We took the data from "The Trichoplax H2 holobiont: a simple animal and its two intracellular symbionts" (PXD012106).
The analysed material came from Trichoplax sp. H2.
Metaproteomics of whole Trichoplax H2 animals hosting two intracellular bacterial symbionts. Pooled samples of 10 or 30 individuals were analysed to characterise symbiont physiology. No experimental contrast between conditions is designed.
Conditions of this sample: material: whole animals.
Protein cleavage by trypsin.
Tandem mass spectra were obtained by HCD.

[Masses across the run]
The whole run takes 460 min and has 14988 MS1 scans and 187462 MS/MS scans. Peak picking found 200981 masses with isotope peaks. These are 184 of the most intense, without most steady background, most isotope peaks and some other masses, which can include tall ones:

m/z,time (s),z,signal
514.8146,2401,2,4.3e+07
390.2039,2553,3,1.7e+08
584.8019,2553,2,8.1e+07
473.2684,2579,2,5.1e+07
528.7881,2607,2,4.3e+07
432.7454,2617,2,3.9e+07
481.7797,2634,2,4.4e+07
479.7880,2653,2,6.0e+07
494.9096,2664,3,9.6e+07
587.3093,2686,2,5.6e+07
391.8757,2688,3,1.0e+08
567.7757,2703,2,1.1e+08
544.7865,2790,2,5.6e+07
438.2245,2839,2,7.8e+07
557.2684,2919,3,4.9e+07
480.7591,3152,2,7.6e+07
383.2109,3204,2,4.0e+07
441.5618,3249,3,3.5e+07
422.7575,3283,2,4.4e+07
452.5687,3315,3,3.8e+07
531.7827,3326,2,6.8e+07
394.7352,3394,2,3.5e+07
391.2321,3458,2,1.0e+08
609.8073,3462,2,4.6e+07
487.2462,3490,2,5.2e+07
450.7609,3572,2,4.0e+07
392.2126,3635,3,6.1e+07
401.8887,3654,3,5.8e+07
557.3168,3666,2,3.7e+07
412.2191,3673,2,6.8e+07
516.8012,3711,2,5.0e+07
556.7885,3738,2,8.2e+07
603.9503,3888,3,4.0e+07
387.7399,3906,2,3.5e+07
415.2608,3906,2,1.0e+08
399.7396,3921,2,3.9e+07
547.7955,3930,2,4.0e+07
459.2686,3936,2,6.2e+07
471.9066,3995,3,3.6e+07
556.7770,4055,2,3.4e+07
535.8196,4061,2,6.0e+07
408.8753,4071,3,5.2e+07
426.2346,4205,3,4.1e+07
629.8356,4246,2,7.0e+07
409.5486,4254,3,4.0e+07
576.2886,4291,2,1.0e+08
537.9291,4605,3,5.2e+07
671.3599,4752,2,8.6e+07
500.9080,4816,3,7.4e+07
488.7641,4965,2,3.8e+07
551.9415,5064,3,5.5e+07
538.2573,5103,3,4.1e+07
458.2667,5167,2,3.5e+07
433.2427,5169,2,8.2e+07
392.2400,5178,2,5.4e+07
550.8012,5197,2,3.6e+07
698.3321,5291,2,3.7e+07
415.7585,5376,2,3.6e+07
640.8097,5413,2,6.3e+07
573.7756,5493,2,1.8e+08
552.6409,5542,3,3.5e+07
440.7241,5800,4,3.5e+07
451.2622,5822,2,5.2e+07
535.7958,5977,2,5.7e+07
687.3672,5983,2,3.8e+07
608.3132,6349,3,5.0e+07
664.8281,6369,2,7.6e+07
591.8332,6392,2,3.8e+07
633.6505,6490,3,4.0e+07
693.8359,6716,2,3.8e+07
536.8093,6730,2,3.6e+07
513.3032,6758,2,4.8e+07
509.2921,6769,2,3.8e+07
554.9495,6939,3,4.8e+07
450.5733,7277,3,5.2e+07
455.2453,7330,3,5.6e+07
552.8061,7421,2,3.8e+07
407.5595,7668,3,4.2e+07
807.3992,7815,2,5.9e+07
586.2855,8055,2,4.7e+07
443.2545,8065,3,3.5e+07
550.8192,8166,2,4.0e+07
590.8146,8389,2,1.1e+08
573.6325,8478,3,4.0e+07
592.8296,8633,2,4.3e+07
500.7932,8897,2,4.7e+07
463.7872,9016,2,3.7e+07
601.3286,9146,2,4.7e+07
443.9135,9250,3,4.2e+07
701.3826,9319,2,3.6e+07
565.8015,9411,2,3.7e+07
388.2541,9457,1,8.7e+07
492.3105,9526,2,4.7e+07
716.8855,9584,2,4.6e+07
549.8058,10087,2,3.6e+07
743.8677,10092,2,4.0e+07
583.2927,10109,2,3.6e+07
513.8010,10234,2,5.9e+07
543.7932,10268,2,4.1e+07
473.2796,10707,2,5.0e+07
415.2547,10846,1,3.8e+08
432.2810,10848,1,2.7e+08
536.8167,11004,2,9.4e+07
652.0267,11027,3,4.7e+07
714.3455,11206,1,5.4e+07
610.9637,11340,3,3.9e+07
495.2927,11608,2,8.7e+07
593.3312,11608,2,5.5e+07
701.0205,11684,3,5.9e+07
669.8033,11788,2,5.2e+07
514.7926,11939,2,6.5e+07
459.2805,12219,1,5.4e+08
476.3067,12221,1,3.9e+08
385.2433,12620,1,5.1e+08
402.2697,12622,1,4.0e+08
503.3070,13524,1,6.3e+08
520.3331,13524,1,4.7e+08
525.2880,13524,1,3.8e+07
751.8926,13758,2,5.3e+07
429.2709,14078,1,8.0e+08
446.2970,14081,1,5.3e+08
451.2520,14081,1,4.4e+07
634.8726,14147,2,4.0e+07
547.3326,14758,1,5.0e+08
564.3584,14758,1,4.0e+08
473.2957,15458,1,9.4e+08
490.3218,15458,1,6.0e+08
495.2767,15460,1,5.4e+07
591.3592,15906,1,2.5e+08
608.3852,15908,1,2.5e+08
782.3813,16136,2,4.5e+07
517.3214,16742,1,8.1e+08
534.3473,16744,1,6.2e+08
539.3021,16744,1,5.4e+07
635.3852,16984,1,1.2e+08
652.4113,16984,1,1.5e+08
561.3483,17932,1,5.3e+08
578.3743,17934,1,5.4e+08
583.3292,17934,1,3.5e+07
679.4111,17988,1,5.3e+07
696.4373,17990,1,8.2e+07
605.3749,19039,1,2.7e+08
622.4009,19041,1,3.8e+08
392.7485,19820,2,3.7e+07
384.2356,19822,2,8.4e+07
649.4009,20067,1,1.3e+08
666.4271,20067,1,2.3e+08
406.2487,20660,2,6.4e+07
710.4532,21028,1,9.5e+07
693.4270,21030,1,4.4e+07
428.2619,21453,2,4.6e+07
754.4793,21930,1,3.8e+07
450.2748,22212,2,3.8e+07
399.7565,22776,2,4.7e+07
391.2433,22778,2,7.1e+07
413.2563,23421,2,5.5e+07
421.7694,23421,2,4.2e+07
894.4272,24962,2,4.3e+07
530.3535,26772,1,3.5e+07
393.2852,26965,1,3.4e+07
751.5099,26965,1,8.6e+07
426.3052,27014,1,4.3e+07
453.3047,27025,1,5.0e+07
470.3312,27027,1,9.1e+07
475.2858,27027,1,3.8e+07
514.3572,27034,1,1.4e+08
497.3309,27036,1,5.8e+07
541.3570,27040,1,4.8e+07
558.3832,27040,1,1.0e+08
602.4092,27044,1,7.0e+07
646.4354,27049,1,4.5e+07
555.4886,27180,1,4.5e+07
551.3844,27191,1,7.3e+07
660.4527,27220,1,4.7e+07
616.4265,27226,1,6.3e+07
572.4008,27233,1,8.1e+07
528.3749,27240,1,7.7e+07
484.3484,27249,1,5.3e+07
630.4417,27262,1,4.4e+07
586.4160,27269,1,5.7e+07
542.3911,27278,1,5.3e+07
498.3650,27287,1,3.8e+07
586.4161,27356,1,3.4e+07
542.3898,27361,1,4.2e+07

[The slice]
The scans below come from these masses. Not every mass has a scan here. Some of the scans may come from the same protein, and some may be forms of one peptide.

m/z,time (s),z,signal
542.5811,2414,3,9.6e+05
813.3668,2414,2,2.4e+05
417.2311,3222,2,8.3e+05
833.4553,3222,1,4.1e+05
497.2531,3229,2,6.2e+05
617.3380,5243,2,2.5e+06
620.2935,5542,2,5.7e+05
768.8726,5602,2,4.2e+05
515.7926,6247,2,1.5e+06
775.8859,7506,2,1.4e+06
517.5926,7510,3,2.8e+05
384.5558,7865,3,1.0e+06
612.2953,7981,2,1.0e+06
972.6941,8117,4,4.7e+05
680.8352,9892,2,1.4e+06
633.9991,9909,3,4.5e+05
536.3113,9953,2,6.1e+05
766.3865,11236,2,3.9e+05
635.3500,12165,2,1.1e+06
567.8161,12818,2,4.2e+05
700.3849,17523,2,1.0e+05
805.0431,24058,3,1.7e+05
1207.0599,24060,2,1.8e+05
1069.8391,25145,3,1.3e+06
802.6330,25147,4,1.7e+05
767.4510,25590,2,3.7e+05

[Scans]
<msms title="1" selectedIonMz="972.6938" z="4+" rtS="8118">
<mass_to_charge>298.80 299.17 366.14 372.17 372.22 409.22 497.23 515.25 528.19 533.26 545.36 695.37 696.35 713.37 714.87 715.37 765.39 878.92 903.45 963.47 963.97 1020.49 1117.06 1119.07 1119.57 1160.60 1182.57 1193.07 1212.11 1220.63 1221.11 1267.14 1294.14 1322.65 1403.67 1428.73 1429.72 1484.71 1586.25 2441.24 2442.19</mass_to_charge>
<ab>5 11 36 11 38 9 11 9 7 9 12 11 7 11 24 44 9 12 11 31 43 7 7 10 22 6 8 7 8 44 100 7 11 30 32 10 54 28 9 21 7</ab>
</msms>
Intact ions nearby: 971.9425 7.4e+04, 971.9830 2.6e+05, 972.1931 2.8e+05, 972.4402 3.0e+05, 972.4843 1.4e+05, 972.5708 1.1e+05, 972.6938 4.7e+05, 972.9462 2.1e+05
Peak identities: -
Putative IDs: unassigned
Several fragments fit a peptide of similar m/z: LGQSEPTSLQHNLEAYR [z=2] - b3 299.17, y3 409.22, b5 515.25, y6 765.39, y12 1428.73

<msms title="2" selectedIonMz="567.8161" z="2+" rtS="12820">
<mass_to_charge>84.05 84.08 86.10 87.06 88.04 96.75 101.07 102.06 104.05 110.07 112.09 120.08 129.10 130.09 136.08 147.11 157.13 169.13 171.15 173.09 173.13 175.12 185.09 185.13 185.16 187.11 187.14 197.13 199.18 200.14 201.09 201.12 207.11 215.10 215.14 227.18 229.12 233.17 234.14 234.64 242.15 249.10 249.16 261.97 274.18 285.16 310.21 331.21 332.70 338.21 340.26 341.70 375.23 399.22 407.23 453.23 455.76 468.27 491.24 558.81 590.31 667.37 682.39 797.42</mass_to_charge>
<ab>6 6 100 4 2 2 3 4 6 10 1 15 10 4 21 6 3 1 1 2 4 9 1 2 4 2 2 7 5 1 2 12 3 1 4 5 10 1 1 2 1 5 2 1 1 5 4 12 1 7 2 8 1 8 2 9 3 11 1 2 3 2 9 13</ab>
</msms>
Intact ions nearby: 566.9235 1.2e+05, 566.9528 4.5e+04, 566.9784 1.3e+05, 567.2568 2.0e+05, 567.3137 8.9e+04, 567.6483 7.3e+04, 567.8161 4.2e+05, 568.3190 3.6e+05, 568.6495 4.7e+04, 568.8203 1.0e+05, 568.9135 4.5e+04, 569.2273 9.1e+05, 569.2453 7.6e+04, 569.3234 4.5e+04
Peak identities: [(175.12, "y1 +R"), (274.18, "y2 +V"), (331.21, "y3 +G"), (468.27, "y4 +H"), (285.16, "y5²⁺ +T"), (682.39, "y6 +I"), (341.70, "y6²⁺"), (797.42, "y7 +D"), (399.22, "y7²⁺"), (455.76, "y8²⁺ +I"), (338.21, "b3 +[Gln->pyro-Glu]-QLI"), (453.23, "b4 +D"), (667.37, "b6 +IT"), (332.70, "y6-H2O²⁺"), (207.11, "b2-H2O"), (84.05, "a1"), (197.13, "a2"), (310.21, "a3"), (558.81, "p-H2O²⁺"), (187.14, "int(IT-CO)"), (199.18, "int(LI-CO)"), (201.12, "int(ID-CO)"), (215.14, "int(IT)"), (227.18, "int(LI)"), (229.12, "int(ID)"), (86.10, "L/I immonium"), (88.04, "D immonium"), (101.07, "Q immonium"), (110.07, "H immonium"), (112.09, "R-NH3 immonium")]
Putative IDs:
1. [Gln->pyro-Glu]-QLIDITHGVR (99%)
From: MICOS complex subunit (TRIADDRAFT_58187, B3S140, Trichoplax adhaerens)

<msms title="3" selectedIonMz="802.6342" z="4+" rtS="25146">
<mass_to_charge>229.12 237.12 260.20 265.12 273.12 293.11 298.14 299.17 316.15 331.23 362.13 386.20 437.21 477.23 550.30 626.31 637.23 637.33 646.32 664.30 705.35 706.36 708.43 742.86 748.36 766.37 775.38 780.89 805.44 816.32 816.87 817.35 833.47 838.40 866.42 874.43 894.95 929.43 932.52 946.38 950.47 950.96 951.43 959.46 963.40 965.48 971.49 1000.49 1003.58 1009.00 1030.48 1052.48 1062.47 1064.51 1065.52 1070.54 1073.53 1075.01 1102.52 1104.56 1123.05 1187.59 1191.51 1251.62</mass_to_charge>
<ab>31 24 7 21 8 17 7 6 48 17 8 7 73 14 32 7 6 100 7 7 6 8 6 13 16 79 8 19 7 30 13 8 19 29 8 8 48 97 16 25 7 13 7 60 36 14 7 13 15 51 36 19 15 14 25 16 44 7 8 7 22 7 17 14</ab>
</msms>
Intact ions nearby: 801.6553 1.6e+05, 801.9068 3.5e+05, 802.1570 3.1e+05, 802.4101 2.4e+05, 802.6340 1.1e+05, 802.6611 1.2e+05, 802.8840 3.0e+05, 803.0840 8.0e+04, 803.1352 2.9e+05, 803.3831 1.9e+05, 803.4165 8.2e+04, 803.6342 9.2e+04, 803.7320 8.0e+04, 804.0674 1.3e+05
Peak identities: [(437.21, "y3 +FDR"), (550.30, "y4 +L"), (637.33, "y5 +S"), (766.37, "y6 +E"), (929.43, "y7 +Y"), (1030.48, "y8 +T"), (780.89, "y12²⁺"), (838.40, "y13²⁺ +D"), (894.95, "y14²⁺ +L"), (959.46, "y15²⁺ +E"), (1009.00, "y16²⁺ +V"), (1073.53, "y17²⁺ +E"), (1123.05, "y18²⁺ +V"), (299.17, "b3 +IAN"), (386.20, "b4 +S"), (816.32, "b8"), (963.40, "b9 +F"), (1062.47, "b10 +V"), (1191.51, "b11 +E"), (273.12, "y2-NH3"), (748.36, "y6-H2O"), (950.47, "y15-H2O²⁺"), (950.96, "y15-NH3²⁺"), (1000.49, "y16-NH3²⁺"), (1064.51, "y17-H2O²⁺"), (1187.59, "y19-H2O²⁺"), (946.38, "b9-NH3"), (229.12, "int(VE)"), (237.12, "int(TY-CO)"), (265.12, "int(TY)"), (293.11, "int(YE)"), (477.23, "int(ESLF)")]
Putative IDs:
1. IANSGEEDFVEVELDRFNLTYESLFDR (99%)
From: Uncharacterized protein (TRIADDRAFT_53777, B3RQ50, Trichoplax adhaerens)

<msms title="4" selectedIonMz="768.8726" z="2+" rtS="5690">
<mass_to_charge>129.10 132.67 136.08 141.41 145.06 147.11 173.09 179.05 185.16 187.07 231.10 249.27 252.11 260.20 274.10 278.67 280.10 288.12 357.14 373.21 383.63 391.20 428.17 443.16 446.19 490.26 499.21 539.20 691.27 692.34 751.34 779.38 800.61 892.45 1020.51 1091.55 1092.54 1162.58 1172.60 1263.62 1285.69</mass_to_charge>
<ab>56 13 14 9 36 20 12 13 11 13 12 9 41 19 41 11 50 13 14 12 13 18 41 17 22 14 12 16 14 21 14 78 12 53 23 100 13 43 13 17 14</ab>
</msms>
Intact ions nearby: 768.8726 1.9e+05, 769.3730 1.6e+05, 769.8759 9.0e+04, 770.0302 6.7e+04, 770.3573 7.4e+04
Peak identities: [(147.11, "y1 +K"), (260.20, "y2 +I"), (692.34, "y6"), (779.38, "y7 +S"), (892.45, "y8 +L"), (1020.51, "y9 +Q"), (1091.55, "y10 +A"), (1162.58, "y11 +A"), (1263.62, "y12 +T"), (145.06, "b2 +SG"), (274.10, "b3 +E"), (446.19, "b5 +TA"), (129.10, "y1-H2O"), (357.14, "b4-H2O"), (428.17, "b5-H2O"), (499.21, "b6-H2O"), (173.09, "int(TA)"), (187.07, "int(GE)"), (231.10, "int(ET)"), (288.12, "int(GET)")]
Putative IDs:
1. SGETAAQLSSSEEIK (99%)
From: Uncharacterized protein (TRIADDRAFT_53777, B3RQ50, Trichoplax adhaerens)

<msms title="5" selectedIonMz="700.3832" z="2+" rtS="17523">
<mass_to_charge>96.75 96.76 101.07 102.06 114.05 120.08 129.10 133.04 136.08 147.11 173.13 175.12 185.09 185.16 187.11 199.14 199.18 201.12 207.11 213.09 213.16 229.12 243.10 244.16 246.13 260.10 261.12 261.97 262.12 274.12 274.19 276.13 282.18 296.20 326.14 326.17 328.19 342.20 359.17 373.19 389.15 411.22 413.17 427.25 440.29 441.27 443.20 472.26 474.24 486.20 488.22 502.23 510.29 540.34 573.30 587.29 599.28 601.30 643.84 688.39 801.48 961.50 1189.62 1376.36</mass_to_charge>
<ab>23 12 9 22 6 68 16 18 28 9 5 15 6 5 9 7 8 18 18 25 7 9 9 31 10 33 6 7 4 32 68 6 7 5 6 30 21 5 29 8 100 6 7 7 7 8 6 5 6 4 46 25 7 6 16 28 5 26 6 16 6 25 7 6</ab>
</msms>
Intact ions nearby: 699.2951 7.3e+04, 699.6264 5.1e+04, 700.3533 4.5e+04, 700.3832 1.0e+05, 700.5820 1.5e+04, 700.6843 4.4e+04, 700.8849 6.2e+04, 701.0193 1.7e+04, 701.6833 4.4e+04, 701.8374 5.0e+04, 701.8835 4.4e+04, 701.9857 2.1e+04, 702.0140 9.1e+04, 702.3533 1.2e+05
Peak identities: [(175.12, "y1 +R"), (274.19, "y2 +V"), (688.39, "y6"), (801.48, "y7 +L"), (961.50, "y8 +C[Carbamidomethyl]"), (1189.62, "y10 +DI"), (643.84, "y11²⁺ +P"), (326.17, "b3 +LPD"), (599.28, "b5 +IC[Carbamidomethyl]"), (133.04, "C(cam) immonium")]
Putative IDs:
1. LPDIC[Carbamidomethyl]LSIVDVR (99%)
From: 3-beta hydroxysteroid dehydrogenase/isomerase domain-containing protein (TRIADDRAFT_19972, B3RM41, Trichoplax adhaerens)

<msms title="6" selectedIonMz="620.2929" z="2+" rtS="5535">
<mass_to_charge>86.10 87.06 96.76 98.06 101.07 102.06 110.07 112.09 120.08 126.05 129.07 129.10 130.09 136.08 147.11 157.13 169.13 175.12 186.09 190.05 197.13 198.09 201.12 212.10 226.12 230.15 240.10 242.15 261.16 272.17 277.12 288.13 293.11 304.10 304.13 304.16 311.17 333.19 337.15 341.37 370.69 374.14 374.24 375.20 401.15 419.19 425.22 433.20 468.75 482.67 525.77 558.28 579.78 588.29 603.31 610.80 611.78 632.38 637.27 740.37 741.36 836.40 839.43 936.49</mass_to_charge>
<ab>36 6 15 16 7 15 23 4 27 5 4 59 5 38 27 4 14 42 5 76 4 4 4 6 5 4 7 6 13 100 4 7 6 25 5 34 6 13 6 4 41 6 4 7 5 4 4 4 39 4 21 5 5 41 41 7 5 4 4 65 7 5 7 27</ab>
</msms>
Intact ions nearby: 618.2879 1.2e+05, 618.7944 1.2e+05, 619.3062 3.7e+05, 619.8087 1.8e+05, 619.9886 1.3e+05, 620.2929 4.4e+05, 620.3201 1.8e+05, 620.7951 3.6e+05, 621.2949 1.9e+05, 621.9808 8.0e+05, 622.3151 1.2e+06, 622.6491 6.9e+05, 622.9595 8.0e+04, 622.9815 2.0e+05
Peak identities: [(175.12, "y1 +R"), (304.16, "y2 +E"), (433.20, "y3 +E"), (603.31, "y5 +GI"), (740.37, "y6 +H"), (370.69, "y6²⁺"), (839.43, "y7 +V"), (936.49, "y8 +P"), (468.75, "y8²⁺"), (525.77, "y9²⁺ +N"), (190.05, "b1 +[Acetyl]-M[Oxidation]"), (304.10, "b2 +N"), (401.15, "b3 +P"), (637.27, "b5 +VH"), (240.10, "b2-CH4SO"), (337.15, "b3-CH4SO"), (588.29, "p-CH4SO²⁺"), (611.78, "p-NH3²⁺"), (169.13, "int(PV-CO)"), (197.13, "int(PV)"), (212.10, "int(NP)"), (311.17, "int(NPV)"), (86.10, "L/I immonium"), (87.06, "N immonium"), (102.06, "E immonium"), (110.07, "H immonium"), (112.09, "R-NH3 immonium")]
Putative IDs:
1. [Acetyl]-M[Oxidation]NPVHGIEER (99%)
From: Uncharacterized protein (TRIADDRAFT_53777, B3RQ50, Trichoplax adhaerens)

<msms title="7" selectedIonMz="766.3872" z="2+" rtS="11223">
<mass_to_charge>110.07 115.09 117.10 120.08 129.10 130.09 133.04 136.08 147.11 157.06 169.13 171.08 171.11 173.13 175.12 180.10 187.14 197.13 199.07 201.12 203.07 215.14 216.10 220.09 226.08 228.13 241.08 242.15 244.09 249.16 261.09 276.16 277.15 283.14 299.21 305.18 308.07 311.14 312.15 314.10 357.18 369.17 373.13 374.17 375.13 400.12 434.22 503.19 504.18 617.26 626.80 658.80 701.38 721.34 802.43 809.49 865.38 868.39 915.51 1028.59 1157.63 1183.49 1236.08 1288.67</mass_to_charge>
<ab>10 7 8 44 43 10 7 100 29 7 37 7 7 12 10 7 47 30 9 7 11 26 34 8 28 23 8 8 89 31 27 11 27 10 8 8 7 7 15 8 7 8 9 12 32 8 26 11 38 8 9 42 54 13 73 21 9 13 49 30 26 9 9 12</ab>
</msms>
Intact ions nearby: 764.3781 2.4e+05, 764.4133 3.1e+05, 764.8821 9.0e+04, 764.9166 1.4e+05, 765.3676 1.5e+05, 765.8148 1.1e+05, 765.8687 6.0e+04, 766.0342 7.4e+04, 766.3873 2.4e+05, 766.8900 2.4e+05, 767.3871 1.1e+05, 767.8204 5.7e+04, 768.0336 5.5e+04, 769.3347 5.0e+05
Peak identities: [(147.11, "y1 +K"), (305.18, "y3 +GT"), (434.22, "y4 +E"), (701.38, "y7 +PAV"), (802.43, "y8 +T"), (915.51, "y9 +I"), (1028.59, "y10 +I"), (1157.63, "y11 +E"), (1288.67, "y12 +M"), (244.09, "b2 +NE"), (375.13, "b3 +M"), (504.18, "b4 +E"), (617.26, "b5 +I"), (129.10, "y1-H2O"), (130.09, "y1-NH3"), (226.08, "b2-H2O"), (216.10, "a2"), (171.11, "int(AV)"), (187.14, "int(IT-CO)"), (197.13, "int(IT-H2O)"), (215.14, "int(IT)"), (261.09, "int(EM)"), (357.18, "int(AVEG)"), (374.17, "int(MEI)")]
Putative IDs:
1. NEMEIITPAVEGTK (99%)
From: 3-beta hydroxysteroid dehydrogenase/isomerase domain-containing protein (TRIADDRAFT_19972, B3RM41, Trichoplax adhaerens)

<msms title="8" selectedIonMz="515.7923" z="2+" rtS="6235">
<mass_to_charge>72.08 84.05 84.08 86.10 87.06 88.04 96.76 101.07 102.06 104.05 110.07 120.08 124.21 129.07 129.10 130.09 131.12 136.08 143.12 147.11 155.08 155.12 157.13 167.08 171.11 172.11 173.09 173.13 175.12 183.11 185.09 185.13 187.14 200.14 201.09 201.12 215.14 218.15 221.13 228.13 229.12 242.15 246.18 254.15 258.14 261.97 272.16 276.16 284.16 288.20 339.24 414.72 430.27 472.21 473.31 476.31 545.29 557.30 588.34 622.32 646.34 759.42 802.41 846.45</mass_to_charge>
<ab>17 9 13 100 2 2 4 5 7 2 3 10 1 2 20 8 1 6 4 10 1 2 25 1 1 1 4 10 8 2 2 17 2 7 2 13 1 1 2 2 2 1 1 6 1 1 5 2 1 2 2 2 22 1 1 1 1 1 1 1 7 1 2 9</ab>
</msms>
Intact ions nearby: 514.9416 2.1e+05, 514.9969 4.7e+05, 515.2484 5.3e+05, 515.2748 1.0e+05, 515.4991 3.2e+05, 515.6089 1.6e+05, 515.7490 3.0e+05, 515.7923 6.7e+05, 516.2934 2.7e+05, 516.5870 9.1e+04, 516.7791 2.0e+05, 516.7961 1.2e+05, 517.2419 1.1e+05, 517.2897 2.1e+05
Peak identities: [(147.11, "y1 +K"), (246.18, "y2 +V"), (430.27, "y4 +PS"), (545.29, "y5 +D"), (646.34, "y6 +T"), (759.42, "y7 +I"), (846.45, "y8 +S"), (185.13, "b2 +LA"), (272.16, "b3 +S"), (129.10, "y1-H2O"), (130.09, "y1-NH3"), (414.72, "y8-H2O²⁺"), (254.15, "b3-H2O"), (157.13, "a2"), (167.08, "int(PS-H2O)"), (173.13, "int(SI-CO)"), (183.11, "int(SI-H2O)"), (185.09, "int(PS)"), (187.14, "int(IT-CO)"), (201.12, "int(SI)"), (215.14, "int(IT)"), (284.16, "int(PSV)"), (72.08, "V immonium"), (84.08, "K-NH3 immonium"), (86.10, "L/I immonium"), (88.04, "D immonium")]
Putative IDs:
1. LASITDPSVK (99%)
From: 3-beta hydroxysteroid dehydrogenase/isomerase domain-containing protein (TRIADDRAFT_19972, B3RM41, Trichoplax adhaerens)

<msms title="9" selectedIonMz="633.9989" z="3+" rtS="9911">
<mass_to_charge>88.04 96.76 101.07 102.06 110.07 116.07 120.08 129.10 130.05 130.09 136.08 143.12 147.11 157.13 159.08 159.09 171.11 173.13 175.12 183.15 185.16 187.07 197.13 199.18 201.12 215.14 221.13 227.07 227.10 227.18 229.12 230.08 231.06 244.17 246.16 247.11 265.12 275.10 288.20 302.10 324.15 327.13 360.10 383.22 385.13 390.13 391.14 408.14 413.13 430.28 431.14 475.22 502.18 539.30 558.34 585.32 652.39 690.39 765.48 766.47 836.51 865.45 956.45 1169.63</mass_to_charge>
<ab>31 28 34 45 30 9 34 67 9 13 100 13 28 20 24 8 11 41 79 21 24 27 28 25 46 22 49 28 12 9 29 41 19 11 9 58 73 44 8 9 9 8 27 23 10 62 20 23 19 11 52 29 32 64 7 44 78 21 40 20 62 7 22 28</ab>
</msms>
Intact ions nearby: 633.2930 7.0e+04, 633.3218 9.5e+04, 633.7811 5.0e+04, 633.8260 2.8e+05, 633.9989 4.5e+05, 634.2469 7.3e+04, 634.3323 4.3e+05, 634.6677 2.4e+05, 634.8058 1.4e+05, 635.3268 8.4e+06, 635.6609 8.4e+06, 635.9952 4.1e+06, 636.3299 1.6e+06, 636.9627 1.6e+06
Peak identities: [(175.12, "y1 +R"), (288.20, "y2 +L"), (430.28, "y4 +AA"), (558.34, "y5 +Q"), (1169.63, "y10"), (585.32, "y10²⁺"), (690.39, "y12²⁺ +LP"), (408.14, "b3 +EYD"), (275.10, "b2-H2O"), (390.13, "b3-H2O"), (102.06, "a1"), (265.12, "a2"), (324.15, "int(PPE)"), (88.04, "D immonium"), (101.07, "Q immonium"), (136.08, "Y immonium")]
Putative IDs:
1. EYDLLPPEEQKQAALR (90%)
From: Calcium-transporting ATPase (TRIADDRAFT_28963, B3S4L8, Trichoplax adhaerens)

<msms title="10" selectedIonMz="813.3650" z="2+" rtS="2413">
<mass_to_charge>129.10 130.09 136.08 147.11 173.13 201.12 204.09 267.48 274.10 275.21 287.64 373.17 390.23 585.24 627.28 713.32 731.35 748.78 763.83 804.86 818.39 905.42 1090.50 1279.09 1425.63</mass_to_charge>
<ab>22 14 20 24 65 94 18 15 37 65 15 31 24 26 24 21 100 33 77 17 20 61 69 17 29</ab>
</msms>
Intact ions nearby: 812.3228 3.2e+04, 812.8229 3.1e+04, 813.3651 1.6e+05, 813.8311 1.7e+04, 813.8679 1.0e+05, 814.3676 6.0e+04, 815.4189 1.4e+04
Peak identities: [(147.11, "y1 +K"), (275.21, "y2 +K"), (390.23, "y3 +D"), (731.35, "y6 +PED"), (818.39, "y7 +S"), (905.42, "y8 +S"), (1090.50, "y10 +GQ"), (627.28, "y11²⁺ +Y"), (1425.63, "y13 +GD"), (713.32, "y13²⁺"), (763.83, "y14²⁺ +T"), (201.12, "b2 +VT"), (373.17, "b4 +GD"), (129.10, "y1-H2O"), (130.09, "y1-NH3"), (173.13, "a2"), (804.86, "p-NH3²⁺"), (274.10, "int(TGD)"), (136.08, "Y immonium")]
Putative IDs:
1. VTGDYGQSSPEDDKK (99%)
From: MICOS complex subunit (TRIADDRAFT_58187, B3S140, Trichoplax adhaerens)

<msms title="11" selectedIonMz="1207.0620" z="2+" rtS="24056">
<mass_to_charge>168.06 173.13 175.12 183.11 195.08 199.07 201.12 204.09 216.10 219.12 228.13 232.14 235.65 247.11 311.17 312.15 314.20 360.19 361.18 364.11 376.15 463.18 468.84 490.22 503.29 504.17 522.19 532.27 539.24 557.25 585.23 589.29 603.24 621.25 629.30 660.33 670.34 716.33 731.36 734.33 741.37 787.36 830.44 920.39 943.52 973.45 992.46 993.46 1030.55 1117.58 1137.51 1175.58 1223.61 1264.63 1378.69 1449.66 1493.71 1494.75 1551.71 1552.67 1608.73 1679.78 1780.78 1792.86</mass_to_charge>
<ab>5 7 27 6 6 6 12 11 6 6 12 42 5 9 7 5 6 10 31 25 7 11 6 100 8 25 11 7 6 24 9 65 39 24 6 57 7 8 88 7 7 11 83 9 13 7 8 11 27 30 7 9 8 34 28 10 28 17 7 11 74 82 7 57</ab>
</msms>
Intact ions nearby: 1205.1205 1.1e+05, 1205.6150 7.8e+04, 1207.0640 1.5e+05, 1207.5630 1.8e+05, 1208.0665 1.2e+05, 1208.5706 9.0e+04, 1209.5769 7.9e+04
Peak identities: [(175.12, "y1 +R"), (232.14, "y2 +G"), (361.18, "y3 +E"), (490.22, "y4 +E"), (589.29, "y5 +V"), (660.33, "y6 +A"), (731.36, "y7 +A"), (830.44, "y8 +V"), (943.52, "y9 +I"), (1030.55, "y10 +S"), (1117.58, "y11 +S"), (1264.63, "y12 +F"), (1378.69, "y13 +N"), (1493.71, "y14 +D"), (1608.73, "y15 +D"), (1679.78, "y16 +A"), (1792.86, "y17 +L"), (522.19, "b5"), (621.25, "b6 +V"), (734.33, "b7 +L"), (920.39, "b9 +AD"), (504.17, "b5-H2O"), (557.25, "b6-CH4SO"), (603.24, "b6-H2O"), (670.34, "b7-CH4SO"), (716.33, "b7-H2O"), (741.37, "b8-CH4SO"), (787.36, "b8-H2O"), (173.13, "int(SI-CO)"), (183.11, "int(SI-H2O)"), (201.12, "int(SI)"), (219.12, "int(M[Oxidation]V-CO)"), (247.11, "int(M[Oxidation]V)"), (360.19, "int(M[Oxidation]VL)"), (376.15, "int(EM[Oxidation]V)")]
Putative IDs:
1. SGTEM[Oxidation]VLADDNFSSIVAAVEEGR (99%)
From: Calcium-transporting ATPase (TRIADDRAFT_28963, B3S4L8, Trichoplax adhaerens)

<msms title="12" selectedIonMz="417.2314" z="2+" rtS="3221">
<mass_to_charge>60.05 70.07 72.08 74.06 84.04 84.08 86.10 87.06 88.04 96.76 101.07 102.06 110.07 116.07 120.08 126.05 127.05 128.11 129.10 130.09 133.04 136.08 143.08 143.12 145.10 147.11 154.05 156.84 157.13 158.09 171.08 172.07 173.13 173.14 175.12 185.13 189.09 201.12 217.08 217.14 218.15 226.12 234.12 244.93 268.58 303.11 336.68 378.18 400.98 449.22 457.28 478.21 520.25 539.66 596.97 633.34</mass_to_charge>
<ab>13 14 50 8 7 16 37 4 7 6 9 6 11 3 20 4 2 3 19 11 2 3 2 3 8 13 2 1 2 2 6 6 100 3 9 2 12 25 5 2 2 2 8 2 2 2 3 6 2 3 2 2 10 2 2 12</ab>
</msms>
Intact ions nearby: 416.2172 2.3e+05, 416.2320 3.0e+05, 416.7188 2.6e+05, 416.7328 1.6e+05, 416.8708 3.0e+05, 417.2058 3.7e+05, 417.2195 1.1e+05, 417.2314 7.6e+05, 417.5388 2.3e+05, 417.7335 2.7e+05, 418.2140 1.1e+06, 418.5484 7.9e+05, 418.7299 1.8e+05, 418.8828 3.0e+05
Peak identities: [(147.11, "y1 +K"), (218.15, "y2 +A"), (378.18, "y3 +C[Carbamidomethyl]"), (449.22, "y4 +A"), (520.25, "y5 +A"), (633.34, "y6 +L"), (201.12, "b2 +TV"), (129.10, "y1-H2O"), (130.09, "y1-NH3"), (74.06, "a1"), (173.13, "a2"), (143.08, "int(AA)"), (157.13, "int(LA-CO)"), (185.13, "int(LA)"), (303.11, "int(AAC[Carbamidomethyl])"), (72.08, "V immonium"), (84.08, "K-NH3 immonium"), (86.10, "L/I immonium"), (133.04, "C(cam) immonium")]
Putative IDs:
1. TVLAAC[Carbamidomethyl]AK (99%)
From: 3-beta hydroxysteroid dehydrogenase/isomerase domain-containing protein (TRIADDRAFT_19972, B3RM41, Trichoplax adhaerens)

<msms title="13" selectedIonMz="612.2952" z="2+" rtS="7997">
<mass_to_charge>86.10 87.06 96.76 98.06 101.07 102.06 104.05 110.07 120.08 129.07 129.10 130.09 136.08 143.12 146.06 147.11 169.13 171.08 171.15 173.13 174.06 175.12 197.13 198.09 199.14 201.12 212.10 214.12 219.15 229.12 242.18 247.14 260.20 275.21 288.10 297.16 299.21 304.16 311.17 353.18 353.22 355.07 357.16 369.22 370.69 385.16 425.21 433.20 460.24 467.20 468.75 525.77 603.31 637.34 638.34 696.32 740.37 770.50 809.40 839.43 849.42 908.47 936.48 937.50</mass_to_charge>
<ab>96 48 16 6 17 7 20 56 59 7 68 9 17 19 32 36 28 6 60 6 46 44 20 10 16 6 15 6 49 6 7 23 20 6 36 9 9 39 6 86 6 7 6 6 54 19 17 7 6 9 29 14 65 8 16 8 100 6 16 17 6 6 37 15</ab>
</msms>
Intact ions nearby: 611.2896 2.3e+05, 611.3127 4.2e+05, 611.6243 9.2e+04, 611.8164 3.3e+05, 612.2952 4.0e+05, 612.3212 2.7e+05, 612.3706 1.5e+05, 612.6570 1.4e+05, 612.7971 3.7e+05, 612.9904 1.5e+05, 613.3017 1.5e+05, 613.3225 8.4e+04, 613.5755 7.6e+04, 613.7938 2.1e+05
Against scan 6, this peptide measures about 16.00 Da lighter. Shared peaks include scan 6's y3, y5, y6, y6²⁺, y7, y8, y8²⁺ and y9²⁺. Moved by the same mass: scan 6's b1 to 174.06, b2 to 288.10, b3 to 385.16.
Peak identities: [(175.12, "y1 +R"), (304.16, "y2 +E"), (433.20, "y3 +E"), (603.31, "y5 +GI"), (740.37, "y6 +H"), (370.69, "y6²⁺"), (839.43, "y7 +V"), (936.48, "y8 +P"), (468.75, "y8²⁺"), (525.77, "y9²⁺ +N"), (174.06, "b1 +[Acetyl]-M"), (288.10, "b2 +N"), (385.16, "b3 +P"), (467.20, "b4-NH3"), (146.06, "a1"), (357.16, "a3"), (169.13, "int(PV-CO)"), (197.13, "int(PV)"), (212.10, "int(NP)"), (311.17, "int(NPV)"), (86.10, "L/I immonium"), (87.06, "N immonium"), (102.06, "E immonium"), (104.05, "M immonium"), (110.07, "H immonium")]
Putative IDs:
1. [Acetyl]-MNPVHGIEER (99%)
From: Uncharacterized protein (TRIADDRAFT_53777, B3RQ50, Trichoplax adhaerens)

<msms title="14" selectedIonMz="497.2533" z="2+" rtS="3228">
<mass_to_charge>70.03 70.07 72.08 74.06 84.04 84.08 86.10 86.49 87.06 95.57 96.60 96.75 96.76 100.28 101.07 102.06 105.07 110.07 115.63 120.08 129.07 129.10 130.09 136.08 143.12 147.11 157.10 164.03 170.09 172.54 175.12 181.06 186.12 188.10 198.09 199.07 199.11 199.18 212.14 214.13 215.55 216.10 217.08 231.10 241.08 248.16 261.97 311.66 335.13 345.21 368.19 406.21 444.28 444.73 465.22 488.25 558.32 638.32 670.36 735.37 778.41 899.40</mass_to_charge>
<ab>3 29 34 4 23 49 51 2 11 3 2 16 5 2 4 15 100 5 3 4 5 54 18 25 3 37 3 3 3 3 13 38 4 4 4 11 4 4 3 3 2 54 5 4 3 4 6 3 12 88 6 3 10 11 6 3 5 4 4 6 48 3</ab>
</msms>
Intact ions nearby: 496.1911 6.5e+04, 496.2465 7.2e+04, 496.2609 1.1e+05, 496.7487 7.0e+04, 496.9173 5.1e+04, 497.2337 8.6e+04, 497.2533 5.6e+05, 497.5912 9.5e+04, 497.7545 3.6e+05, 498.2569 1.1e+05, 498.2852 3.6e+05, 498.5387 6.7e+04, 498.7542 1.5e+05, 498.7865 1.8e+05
Peak identities: [(147.11, "y1 +K"), (248.16, "y2 +T"), (345.21, "y3 +P"), (444.28, "y4 +V"), (558.32, "y5 +N"), (778.41, "y7 +GY"), (216.10, "b2 +SQ"), (129.10, "y1-H2O"), (130.09, "y1-NH3"), (214.13, "y4-NH3²⁺"), (444.73, "y8-H2O²⁺"), (198.09, "b2-H2O"), (199.07, "b2-NH3"), (188.10, "a2"), (488.25, "p-H2O²⁺"), (199.11, "int(PT)"), (335.13, "int(GYN)"), (70.07, "P immonium"), (72.08, "V immonium"), (74.06, "T immonium"), (84.04, "Q-NH3 immonium"), (84.08, "K-NH3 immonium"), (87.06, "N immonium"), (101.07, "Q immonium"), (136.08, "Y immonium")]
Putative IDs:
1. SQGYNVPTK (99%)
From: 3-beta hydroxysteroid dehydrogenase/isomerase domain-containing protein (TRIADDRAFT_19972, B3RM41, Trichoplax adhaerens)

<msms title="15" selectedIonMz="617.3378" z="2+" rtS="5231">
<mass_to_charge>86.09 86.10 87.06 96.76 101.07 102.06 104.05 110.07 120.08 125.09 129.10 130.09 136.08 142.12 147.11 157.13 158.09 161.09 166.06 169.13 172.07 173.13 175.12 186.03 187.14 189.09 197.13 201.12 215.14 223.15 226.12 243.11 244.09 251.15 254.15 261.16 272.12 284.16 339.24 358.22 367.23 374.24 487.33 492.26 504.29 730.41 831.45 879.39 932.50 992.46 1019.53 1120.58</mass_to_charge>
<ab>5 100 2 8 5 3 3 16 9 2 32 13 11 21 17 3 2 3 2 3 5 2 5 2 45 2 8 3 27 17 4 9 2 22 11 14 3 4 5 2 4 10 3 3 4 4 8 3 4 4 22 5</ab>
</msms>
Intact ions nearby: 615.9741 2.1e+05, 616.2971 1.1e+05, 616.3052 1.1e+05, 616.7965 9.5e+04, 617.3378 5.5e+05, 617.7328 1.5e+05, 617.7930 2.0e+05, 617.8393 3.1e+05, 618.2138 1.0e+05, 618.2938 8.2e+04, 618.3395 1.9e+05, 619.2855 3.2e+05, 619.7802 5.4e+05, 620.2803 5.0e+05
Peak identities: [(147.11, "y1 +K"), (261.16, "y2 +N"), (374.24, "y3 +I"), (487.33, "y4 +I"), (730.41, "y6 +QD"), (831.45, "y7 +T"), (932.50, "y8 +T"), (1019.53, "y9 +S"), (1120.58, "y10 +T"), (215.14, "b2 +IT"), (129.10, "y1-H2O"), (130.09, "y1-NH3"), (197.13, "b2-H2O"), (284.16, "b3-H2O"), (187.14, "a2"), (161.09, "int(TS-CO)"), (189.09, "int(TS)"), (244.09, "int(QD)"), (86.10, "L/I immonium"), (87.06, "N immonium"), (101.07, "Q immonium")]
Putative IDs:
1. ITSTTQDIINK (99%)
From: MICOS complex subunit (TRIADDRAFT_58187, B3S140, Trichoplax adhaerens)

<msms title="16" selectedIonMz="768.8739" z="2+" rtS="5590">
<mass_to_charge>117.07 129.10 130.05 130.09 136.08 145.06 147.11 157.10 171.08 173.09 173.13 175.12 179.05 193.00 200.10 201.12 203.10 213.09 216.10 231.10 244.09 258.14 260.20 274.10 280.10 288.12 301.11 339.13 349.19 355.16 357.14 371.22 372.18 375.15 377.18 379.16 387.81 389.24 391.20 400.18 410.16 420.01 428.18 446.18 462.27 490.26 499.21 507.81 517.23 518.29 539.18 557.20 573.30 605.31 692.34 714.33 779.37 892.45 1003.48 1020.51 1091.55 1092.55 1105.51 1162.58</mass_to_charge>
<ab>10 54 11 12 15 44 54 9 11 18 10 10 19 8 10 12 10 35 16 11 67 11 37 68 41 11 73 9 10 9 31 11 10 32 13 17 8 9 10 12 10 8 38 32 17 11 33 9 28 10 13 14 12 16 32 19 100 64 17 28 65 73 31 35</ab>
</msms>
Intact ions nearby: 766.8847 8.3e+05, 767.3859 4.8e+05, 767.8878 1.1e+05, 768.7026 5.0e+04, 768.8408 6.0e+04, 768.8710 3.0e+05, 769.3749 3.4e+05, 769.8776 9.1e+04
Same precursor as scan 4, but 2 min earlier. Shared peaks include that scan's y1, y2, y6, y7, y8, y9, y10 and y11.
Peak identities: [(147.11, "y1 +K"), (260.20, "y2 +I"), (389.24, "y3 +E"), (518.29, "y4 +E"), (605.31, "y5 +S"), (692.34, "y6 +S"), (779.37, "y7 +S"), (892.45, "y8 +L"), (1020.51, "y9 +Q"), (1091.55, "y10 +A"), (1162.58, "y11 +A"), (145.06, "b2 +SG"), (274.10, "b3 +E"), (375.15, "b4 +T"), (446.18, "b5 +A"), (517.23, "b6 +A"), (129.10, "y1-H2O"), (130.09, "y1-NH3"), (371.22, "y3-H2O"), (1003.48, "y9-NH3"), (357.14, "b4-H2O"), (428.18, "b5-H2O"), (499.21, "b6-H2O"), (117.07, "a2"), (173.09, "int(TA)"), (173.13, "int(LS-CO)"), (200.10, "int(AQ)"), (201.12, "int(LS)"), (203.10, "int(ET-CO)"), (213.09, "int(ET-H2O)"), (231.10, "int(ET)"), (288.12, "int(GET)"), (1092.55, "y10 13C")]
Putative IDs:
1. SGETAAQLSSSEEIK (99%)
From: Uncharacterized protein (TRIADDRAFT_53777, B3RQ50, Trichoplax adhaerens)

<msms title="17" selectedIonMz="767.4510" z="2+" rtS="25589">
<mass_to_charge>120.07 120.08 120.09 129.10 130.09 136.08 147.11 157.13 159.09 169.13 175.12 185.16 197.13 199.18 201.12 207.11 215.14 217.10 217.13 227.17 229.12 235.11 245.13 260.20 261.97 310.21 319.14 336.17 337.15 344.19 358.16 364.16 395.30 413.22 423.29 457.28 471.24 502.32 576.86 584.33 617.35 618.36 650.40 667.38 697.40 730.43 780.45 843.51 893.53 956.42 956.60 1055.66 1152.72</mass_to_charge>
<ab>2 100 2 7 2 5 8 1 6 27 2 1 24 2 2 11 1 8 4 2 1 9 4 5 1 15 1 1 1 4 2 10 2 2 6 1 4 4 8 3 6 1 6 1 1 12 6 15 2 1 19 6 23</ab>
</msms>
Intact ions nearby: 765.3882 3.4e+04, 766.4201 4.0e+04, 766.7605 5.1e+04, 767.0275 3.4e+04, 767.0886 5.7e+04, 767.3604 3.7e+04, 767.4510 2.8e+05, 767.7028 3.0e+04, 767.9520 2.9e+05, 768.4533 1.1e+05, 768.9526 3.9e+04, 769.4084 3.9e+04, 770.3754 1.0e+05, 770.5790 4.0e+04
Peak identities: [(147.11, "y1 +K"), (260.20, "y2 +L"), (502.32, "y4 +EI"), (617.35, "y5 +D"), (730.43, "y6 +L"), (843.51, "y7 +I"), (956.60, "y8 +I"), (1055.66, "y9 +V"), (1152.72, "y10 +P"), (576.86, "y10²⁺"), (650.40, "y11²⁺ +F"), (235.11, "b2 +FS"), (129.10, "y1-H2O"), (130.09, "y1-NH3"), (217.10, "b2-H2O"), (364.16, "b3-H2O"), (207.11, "a2"), (169.13, "int(PV-CO)"), (197.13, "int(PV)"), (199.18, "int(II-CO)"), (201.12, "int(LD-CO)"), (217.13, "int(FP-CO)"), (227.17, "int(II)"), (229.12, "int(LD)"), (245.13, "int(FP)"), (310.21, "int(PVI)"), (344.19, "int(FPV)"), (358.16, "int(LDE)"), (423.29, "int(PVII)"), (457.28, "int(FPVI)"), (471.24, "int(ILDE)"), (120.08, "F immonium")]
Putative IDs:
1. FSFPVIILDEILK (99%)
From: Calcium-transporting ATPase (TRIADDRAFT_28963, B3S4L8, Trichoplax adhaerens)

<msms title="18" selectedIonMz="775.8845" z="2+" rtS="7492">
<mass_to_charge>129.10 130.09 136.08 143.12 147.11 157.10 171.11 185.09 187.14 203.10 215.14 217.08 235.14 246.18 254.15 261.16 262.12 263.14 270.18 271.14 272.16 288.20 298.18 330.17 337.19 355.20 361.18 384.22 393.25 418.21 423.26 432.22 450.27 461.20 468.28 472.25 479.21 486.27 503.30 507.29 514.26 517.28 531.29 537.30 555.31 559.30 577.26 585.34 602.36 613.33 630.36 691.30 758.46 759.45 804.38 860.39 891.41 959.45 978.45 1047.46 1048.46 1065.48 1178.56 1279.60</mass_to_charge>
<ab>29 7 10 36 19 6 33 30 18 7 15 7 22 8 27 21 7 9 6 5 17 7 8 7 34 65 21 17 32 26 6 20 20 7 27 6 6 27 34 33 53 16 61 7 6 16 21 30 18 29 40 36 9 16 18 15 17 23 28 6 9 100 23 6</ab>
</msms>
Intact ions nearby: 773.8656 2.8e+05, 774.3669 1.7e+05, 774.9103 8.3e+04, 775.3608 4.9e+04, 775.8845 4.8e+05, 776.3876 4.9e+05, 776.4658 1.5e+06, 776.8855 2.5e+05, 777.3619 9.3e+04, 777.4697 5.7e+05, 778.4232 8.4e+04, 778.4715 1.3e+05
Peak identities: [(147.11, "y1 +K"), (261.16, "y2 +N"), (577.26, "y5 +SND"), (691.30, "y6 +N"), (804.38, "y7 +L"), (891.41, "y8 +S"), (978.45, "y9 +S"), (1065.48, "y10 +S"), (1178.56, "y11 +L"), (1279.60, "y12 +T"), (171.11, "b2 +GL"), (272.16, "b3 +T"), (129.10, "y1-H2O"), (130.09, "y1-NH3"), (1047.46, "y10-H2O"), (1048.46, "y10-NH3"), (254.15, "b3-H2O"), (355.20, "b4-H2O"), (468.28, "b5-H2O"), (555.31, "b6-H2O"), (143.12, "a2")]
Putative IDs:
1. GLTTLSSSLNSNDNK (99%)
From: MICOS complex subunit (TRIADDRAFT_58187, B3S140, Trichoplax adhaerens)

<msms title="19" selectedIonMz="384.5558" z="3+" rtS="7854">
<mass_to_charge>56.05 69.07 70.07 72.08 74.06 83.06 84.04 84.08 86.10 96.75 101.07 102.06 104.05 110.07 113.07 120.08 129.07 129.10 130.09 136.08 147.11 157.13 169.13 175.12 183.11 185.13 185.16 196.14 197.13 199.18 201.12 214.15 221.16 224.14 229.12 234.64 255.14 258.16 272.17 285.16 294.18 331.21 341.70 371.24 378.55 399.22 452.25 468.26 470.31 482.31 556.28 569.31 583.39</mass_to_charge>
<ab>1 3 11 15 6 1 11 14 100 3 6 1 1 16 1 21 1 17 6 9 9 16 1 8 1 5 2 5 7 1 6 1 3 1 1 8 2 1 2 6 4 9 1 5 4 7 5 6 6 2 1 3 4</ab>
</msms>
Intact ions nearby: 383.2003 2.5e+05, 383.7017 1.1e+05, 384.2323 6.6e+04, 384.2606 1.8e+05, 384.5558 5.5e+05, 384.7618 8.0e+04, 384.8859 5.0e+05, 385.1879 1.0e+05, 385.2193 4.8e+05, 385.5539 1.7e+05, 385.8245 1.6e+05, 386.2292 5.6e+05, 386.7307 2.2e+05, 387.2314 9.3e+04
Against scan 2, this peptide measures about 17.03 Da heavier. Recurring here: scan 2's y1, y3, y4, y5²⁺, y6²⁺ and y7²⁺.
Peak identities: [(175.12, "y1 +R"), (331.21, "y3 +GV"), (468.26, "y4 +H"), (234.64, "y4²⁺"), (569.31, "y5 +T"), (285.16, "y5²⁺"), (341.70, "y6²⁺ +I"), (399.22, "y7²⁺ +D"), (224.14, "b2-H2O"), (452.25, "b4-H2O"), (101.07, "a1"), (214.15, "a2"), (378.55, "p-H2O³⁺"), (201.12, "int(ID-CO)"), (229.12, "int(ID)"), (72.08, "V immonium"), (74.06, "T immonium"), (84.04, "Q-NH3 immonium"), (86.10, "L/I immonium"), (110.07, "H immonium")]
Putative IDs:
1. QLIDITHGVR (99%)
From: MICOS complex subunit (TRIADDRAFT_58187, B3S140, Trichoplax adhaerens)

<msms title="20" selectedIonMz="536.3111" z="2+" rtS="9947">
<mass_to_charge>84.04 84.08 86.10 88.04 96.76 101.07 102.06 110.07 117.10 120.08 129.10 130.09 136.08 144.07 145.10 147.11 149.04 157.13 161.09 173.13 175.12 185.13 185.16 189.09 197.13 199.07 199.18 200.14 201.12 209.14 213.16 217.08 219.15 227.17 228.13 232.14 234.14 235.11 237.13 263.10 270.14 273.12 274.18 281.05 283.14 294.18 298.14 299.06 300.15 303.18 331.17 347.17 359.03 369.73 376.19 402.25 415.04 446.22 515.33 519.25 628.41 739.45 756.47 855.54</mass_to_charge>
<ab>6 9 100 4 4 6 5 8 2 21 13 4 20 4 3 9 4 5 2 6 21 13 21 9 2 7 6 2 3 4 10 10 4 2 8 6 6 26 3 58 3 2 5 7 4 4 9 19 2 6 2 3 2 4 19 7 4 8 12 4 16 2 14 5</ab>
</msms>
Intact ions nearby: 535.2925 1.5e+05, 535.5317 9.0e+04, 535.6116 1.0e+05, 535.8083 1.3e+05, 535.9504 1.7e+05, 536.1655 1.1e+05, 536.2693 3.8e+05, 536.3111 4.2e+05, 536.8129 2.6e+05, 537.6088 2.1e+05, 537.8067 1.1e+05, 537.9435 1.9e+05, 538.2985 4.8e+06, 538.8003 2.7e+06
Peak identities: [(175.12, "y1 +R"), (303.18, "y2 +Q"), (402.25, "y3 +V"), (515.33, "y4 +L"), (628.41, "y5 +L"), (756.47, "y6 +Q"), (855.54, "y7 +V"), (217.08, "b2 +DT"), (739.45, "y6-NH3"), (199.07, "b2-H2O"), (298.14, "b3-H2O"), (88.04, "a1"), (189.09, "a2"), (84.04, "Q-NH3 immonium"), (86.10, "L/I immonium"), (101.07, "Q immonium")]
Putative IDs:
1. DTVQLLVQR (99%)
From: Uncharacterized protein (TRIADDRAFT_53777, B3RQ50, Trichoplax adhaerens)

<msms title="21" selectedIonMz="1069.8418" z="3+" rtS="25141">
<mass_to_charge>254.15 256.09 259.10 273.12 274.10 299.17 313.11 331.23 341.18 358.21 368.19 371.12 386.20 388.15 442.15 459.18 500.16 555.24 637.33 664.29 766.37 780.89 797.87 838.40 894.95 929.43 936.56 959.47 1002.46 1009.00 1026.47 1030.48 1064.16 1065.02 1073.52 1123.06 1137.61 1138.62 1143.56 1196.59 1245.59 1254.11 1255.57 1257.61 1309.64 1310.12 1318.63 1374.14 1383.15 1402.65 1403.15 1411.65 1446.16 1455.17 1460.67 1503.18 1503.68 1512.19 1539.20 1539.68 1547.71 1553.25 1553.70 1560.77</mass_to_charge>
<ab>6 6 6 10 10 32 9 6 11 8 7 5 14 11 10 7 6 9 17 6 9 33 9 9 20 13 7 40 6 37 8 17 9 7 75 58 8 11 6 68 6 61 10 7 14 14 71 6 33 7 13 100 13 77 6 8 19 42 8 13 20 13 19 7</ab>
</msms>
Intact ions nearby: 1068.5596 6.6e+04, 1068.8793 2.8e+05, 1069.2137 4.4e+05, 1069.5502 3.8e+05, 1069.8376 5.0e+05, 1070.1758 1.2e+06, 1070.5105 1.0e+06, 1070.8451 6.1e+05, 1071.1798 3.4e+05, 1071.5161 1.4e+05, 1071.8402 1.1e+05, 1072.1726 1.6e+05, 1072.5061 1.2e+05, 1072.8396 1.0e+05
The same neutral mass as scan 3, at another charge and at about the same time. Recurring here: that scan's y8, y12²⁺, y13²⁺, y14²⁺, y15²⁺, y16²⁺, y17²⁺ and y18²⁺.
Peak identities: [(637.33, "y5"), (766.37, "y6 +E"), (929.43, "y7 +Y"), (1030.48, "y8 +T"), (1143.56, "y9 +L"), (1257.61, "y10 +N"), (1560.77, "y12 +RF"), (780.89, "y12²⁺"), (838.40, "y13²⁺ +D"), (894.95, "y14²⁺ +L"), (959.47, "y15²⁺ +E"), (1009.00, "y16²⁺ +V"), (1073.52, "y17²⁺ +E"), (1123.06, "y18²⁺ +V"), (1196.59, "y19²⁺ +F"), (1254.11, "y20²⁺ +D"), (1318.63, "y21²⁺ +E"), (1383.15, "y22²⁺ +E"), (1411.65, "y23²⁺ +G"), (1455.17, "y24²⁺ +S"), (1512.19, "y25²⁺ +N"), (1547.71, "y26²⁺ +A"), (299.17, "b3 +IAN"), (386.20, "b4 +S"), (273.12, "y2-NH3"), (1245.59, "y20-NH3²⁺"), (1310.12, "y21-NH3²⁺"), (1374.14, "y22-H2O²⁺"), (1402.65, "y23-H2O²⁺"), (1403.15, "y23-NH3²⁺"), (1446.16, "y24-H2O²⁺"), (1503.18, "y25-H2O²⁺"), (1503.68, "y25-NH3²⁺"), (1539.20, "y26-NH3²⁺"), (368.19, "b4-H2O"), (555.24, "b6-NH3"), (358.21, "a4"), (1064.16, "p-NH3³⁺"), (256.09, "int(SGE-H2O)"), (259.10, "int(NSG)"), (274.10, "int(SGE)"), (388.15, "int(NSGE)")]
Putative IDs:
1. IANSGEEDFVEVELDRFNLTYESLFDR (99%)
From: Uncharacterized protein (TRIADDRAFT_53777, B3RQ50, Trichoplax adhaerens)

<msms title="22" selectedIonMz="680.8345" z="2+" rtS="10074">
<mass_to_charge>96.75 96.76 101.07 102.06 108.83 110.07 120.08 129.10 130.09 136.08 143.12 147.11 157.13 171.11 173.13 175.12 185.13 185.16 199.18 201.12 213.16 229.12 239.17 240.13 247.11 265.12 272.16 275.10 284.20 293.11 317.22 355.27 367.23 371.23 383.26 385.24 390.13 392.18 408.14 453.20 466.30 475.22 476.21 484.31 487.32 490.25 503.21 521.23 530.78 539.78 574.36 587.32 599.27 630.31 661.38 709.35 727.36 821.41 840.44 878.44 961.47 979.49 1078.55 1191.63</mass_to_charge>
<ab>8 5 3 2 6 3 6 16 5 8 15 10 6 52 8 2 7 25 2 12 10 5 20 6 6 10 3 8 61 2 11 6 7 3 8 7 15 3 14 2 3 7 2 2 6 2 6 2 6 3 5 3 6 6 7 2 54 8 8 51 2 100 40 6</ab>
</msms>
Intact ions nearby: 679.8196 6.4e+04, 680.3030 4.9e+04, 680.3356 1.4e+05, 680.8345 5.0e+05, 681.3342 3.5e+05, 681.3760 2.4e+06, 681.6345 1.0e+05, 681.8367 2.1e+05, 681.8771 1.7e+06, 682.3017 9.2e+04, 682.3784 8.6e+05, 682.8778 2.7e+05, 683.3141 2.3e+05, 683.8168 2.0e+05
Peak identities: [(147.11, "y1 +K"), (630.31, "y5"), (727.36, "y6 +P"), (840.44, "y7 +L"), (293.11, "b2 +EY"), (408.14, "b3 +D"), (521.23, "b4 +L"), (129.10, "y1-H2O"), (130.09, "y1-NH3"), (709.35, "y6-H2O"), (275.10, "b2-H2O"), (390.13, "b3-H2O"), (503.21, "b4-H2O"), (102.06, "a1"), (265.12, "a2"), (392.18, "int(YDL)"), (453.20, "int(PPEE)"), (101.07, "Q immonium"), (136.08, "Y immonium")]
Putative IDs:
1. EYDLLPPEEQK (99%)
From: Calcium-transporting ATPase (TRIADDRAFT_28963, B3S4L8, Trichoplax adhaerens)

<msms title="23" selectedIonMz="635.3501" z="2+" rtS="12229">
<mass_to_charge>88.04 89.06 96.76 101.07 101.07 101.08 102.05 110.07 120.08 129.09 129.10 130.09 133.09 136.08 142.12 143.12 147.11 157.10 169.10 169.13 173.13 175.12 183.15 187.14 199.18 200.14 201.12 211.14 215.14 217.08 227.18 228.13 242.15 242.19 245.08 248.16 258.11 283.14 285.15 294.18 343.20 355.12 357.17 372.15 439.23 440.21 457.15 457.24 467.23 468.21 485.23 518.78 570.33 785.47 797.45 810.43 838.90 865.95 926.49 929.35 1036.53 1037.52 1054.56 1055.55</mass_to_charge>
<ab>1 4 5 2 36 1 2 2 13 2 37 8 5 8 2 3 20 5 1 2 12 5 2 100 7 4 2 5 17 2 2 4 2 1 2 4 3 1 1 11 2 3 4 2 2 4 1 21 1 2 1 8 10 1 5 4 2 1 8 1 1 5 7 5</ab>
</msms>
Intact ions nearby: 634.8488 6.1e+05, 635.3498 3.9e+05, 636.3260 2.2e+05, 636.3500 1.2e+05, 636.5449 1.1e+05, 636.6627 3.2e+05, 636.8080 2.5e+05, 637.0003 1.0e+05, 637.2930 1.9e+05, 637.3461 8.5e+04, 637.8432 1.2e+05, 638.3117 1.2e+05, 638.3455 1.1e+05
Peak identities: -
Putative IDs: unassigned

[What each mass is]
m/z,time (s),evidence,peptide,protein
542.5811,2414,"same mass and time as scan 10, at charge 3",VTGDYGQSSPEDDKK,MICOS complex subunit (B3S140)
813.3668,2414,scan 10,VTGDYGQSSPEDDKK,MICOS complex subunit (B3S140)
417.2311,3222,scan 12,TVLAAC[Carbamidomethyl]AK,3-beta hydroxysteroid dehydrogenase/isomerase domain-containing protein (B3RM41)
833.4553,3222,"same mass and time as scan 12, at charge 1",TVLAAC[Carbamidomethyl]AK,3-beta hydroxysteroid dehydrogenase/isomerase domain-containing protein (B3RM41)
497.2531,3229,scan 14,SQGYNVPTK,3-beta hydroxysteroid dehydrogenase/isomerase domain-containing protein (B3RM41)
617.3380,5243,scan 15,ITSTTQDIINK,MICOS complex subunit (B3S140)
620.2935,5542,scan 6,[Acetyl]-M[Oxidation]NPVHGIEER,Uncharacterized protein (B3RQ50)
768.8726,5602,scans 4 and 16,SGETAAQLSSSEEIK,Uncharacterized protein (B3RQ50)
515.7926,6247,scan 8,LASITDPSVK,3-beta hydroxysteroid dehydrogenase/isomerase domain-containing protein (B3RM41)
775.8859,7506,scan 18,GLTTLSSSLNSNDNK,MICOS complex subunit (B3S140)
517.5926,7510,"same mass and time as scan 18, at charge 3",GLTTLSSSLNSNDNK,MICOS complex subunit (B3S140)
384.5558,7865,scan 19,QLIDITHGVR,MICOS complex subunit (B3S140)
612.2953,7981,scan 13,[Acetyl]-MNPVHGIEER,Uncharacterized protein (B3RQ50)
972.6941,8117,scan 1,unknown,-
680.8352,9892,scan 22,EYDLLPPEEQK,Calcium-transporting ATPase (B3S4L8)
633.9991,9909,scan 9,EYDLLPPEEQKQAALR,Calcium-transporting ATPase (B3S4L8)
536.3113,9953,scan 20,DTVQLLVQR,Uncharacterized protein (B3RQ50)
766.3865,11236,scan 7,NEMEIITPAVEGTK,3-beta hydroxysteroid dehydrogenase/isomerase domain-containing protein (B3RM41)
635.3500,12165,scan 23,unknown,-
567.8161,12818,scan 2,[Gln->pyro-Glu]-QLIDITHGVR,MICOS complex subunit (B3S140)
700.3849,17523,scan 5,LPDIC[Carbamidomethyl]LSIVDVR,3-beta hydroxysteroid dehydrogenase/isomerase domain-containing protein (B3RM41)
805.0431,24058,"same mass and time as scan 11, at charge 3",SGTEM[Oxidation]VLADDNFSSIVAAVEEGR,Calcium-transporting ATPase (B3S4L8)
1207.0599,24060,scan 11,SGTEM[Oxidation]VLADDNFSSIVAAVEEGR,Calcium-transporting ATPase (B3S4L8)
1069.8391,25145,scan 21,IANSGEEDFVEVELDRFNLTYESLFDR,Uncharacterized protein (B3RQ50)
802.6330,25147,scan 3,IANSGEEDFVEVELDRFNLTYESLFDR,Uncharacterized protein (B3RQ50)
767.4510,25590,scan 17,FSFPVIILDEILK,Calcium-transporting ATPase (B3S4L8)

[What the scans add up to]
- Scans 2, 10, 15, 18 and 19: 4 peptides of MICOS complex subunit (TRIADDRAFT_58187, B3S140, Trichoplax adhaerens). These scans cover residues 78-87, 97-107, 202-216 and 296-310 of its 334 residues.
- Scans 3, 4, 6, 13, 16, 20 and 21: 4 peptides of Uncharacterized protein (TRIADDRAFT_53777, B3RQ50, Trichoplax adhaerens). These scans cover residues 1-10, 21-29, 73-87 and 164-190 of its 320 residues.
- Scans 5, 7, 8, 12 and 14: 5 peptides of 3-beta hydroxysteroid dehydrogenase/isomerase domain-containing protein (TRIADDRAFT_19972, B3RM41, Trichoplax adhaerens). These scans cover residues 98-119, 220-231, 273-281 and 290-299 of its 356 residues.
- Scans 9, 11, 17 and 22: 4 peptides of Calcium-transporting ATPase (TRIADDRAFT_28963, B3S4L8, Trichoplax adhaerens). These scans cover residues 663-678, 728-750 and 972-984 of its 994 residues.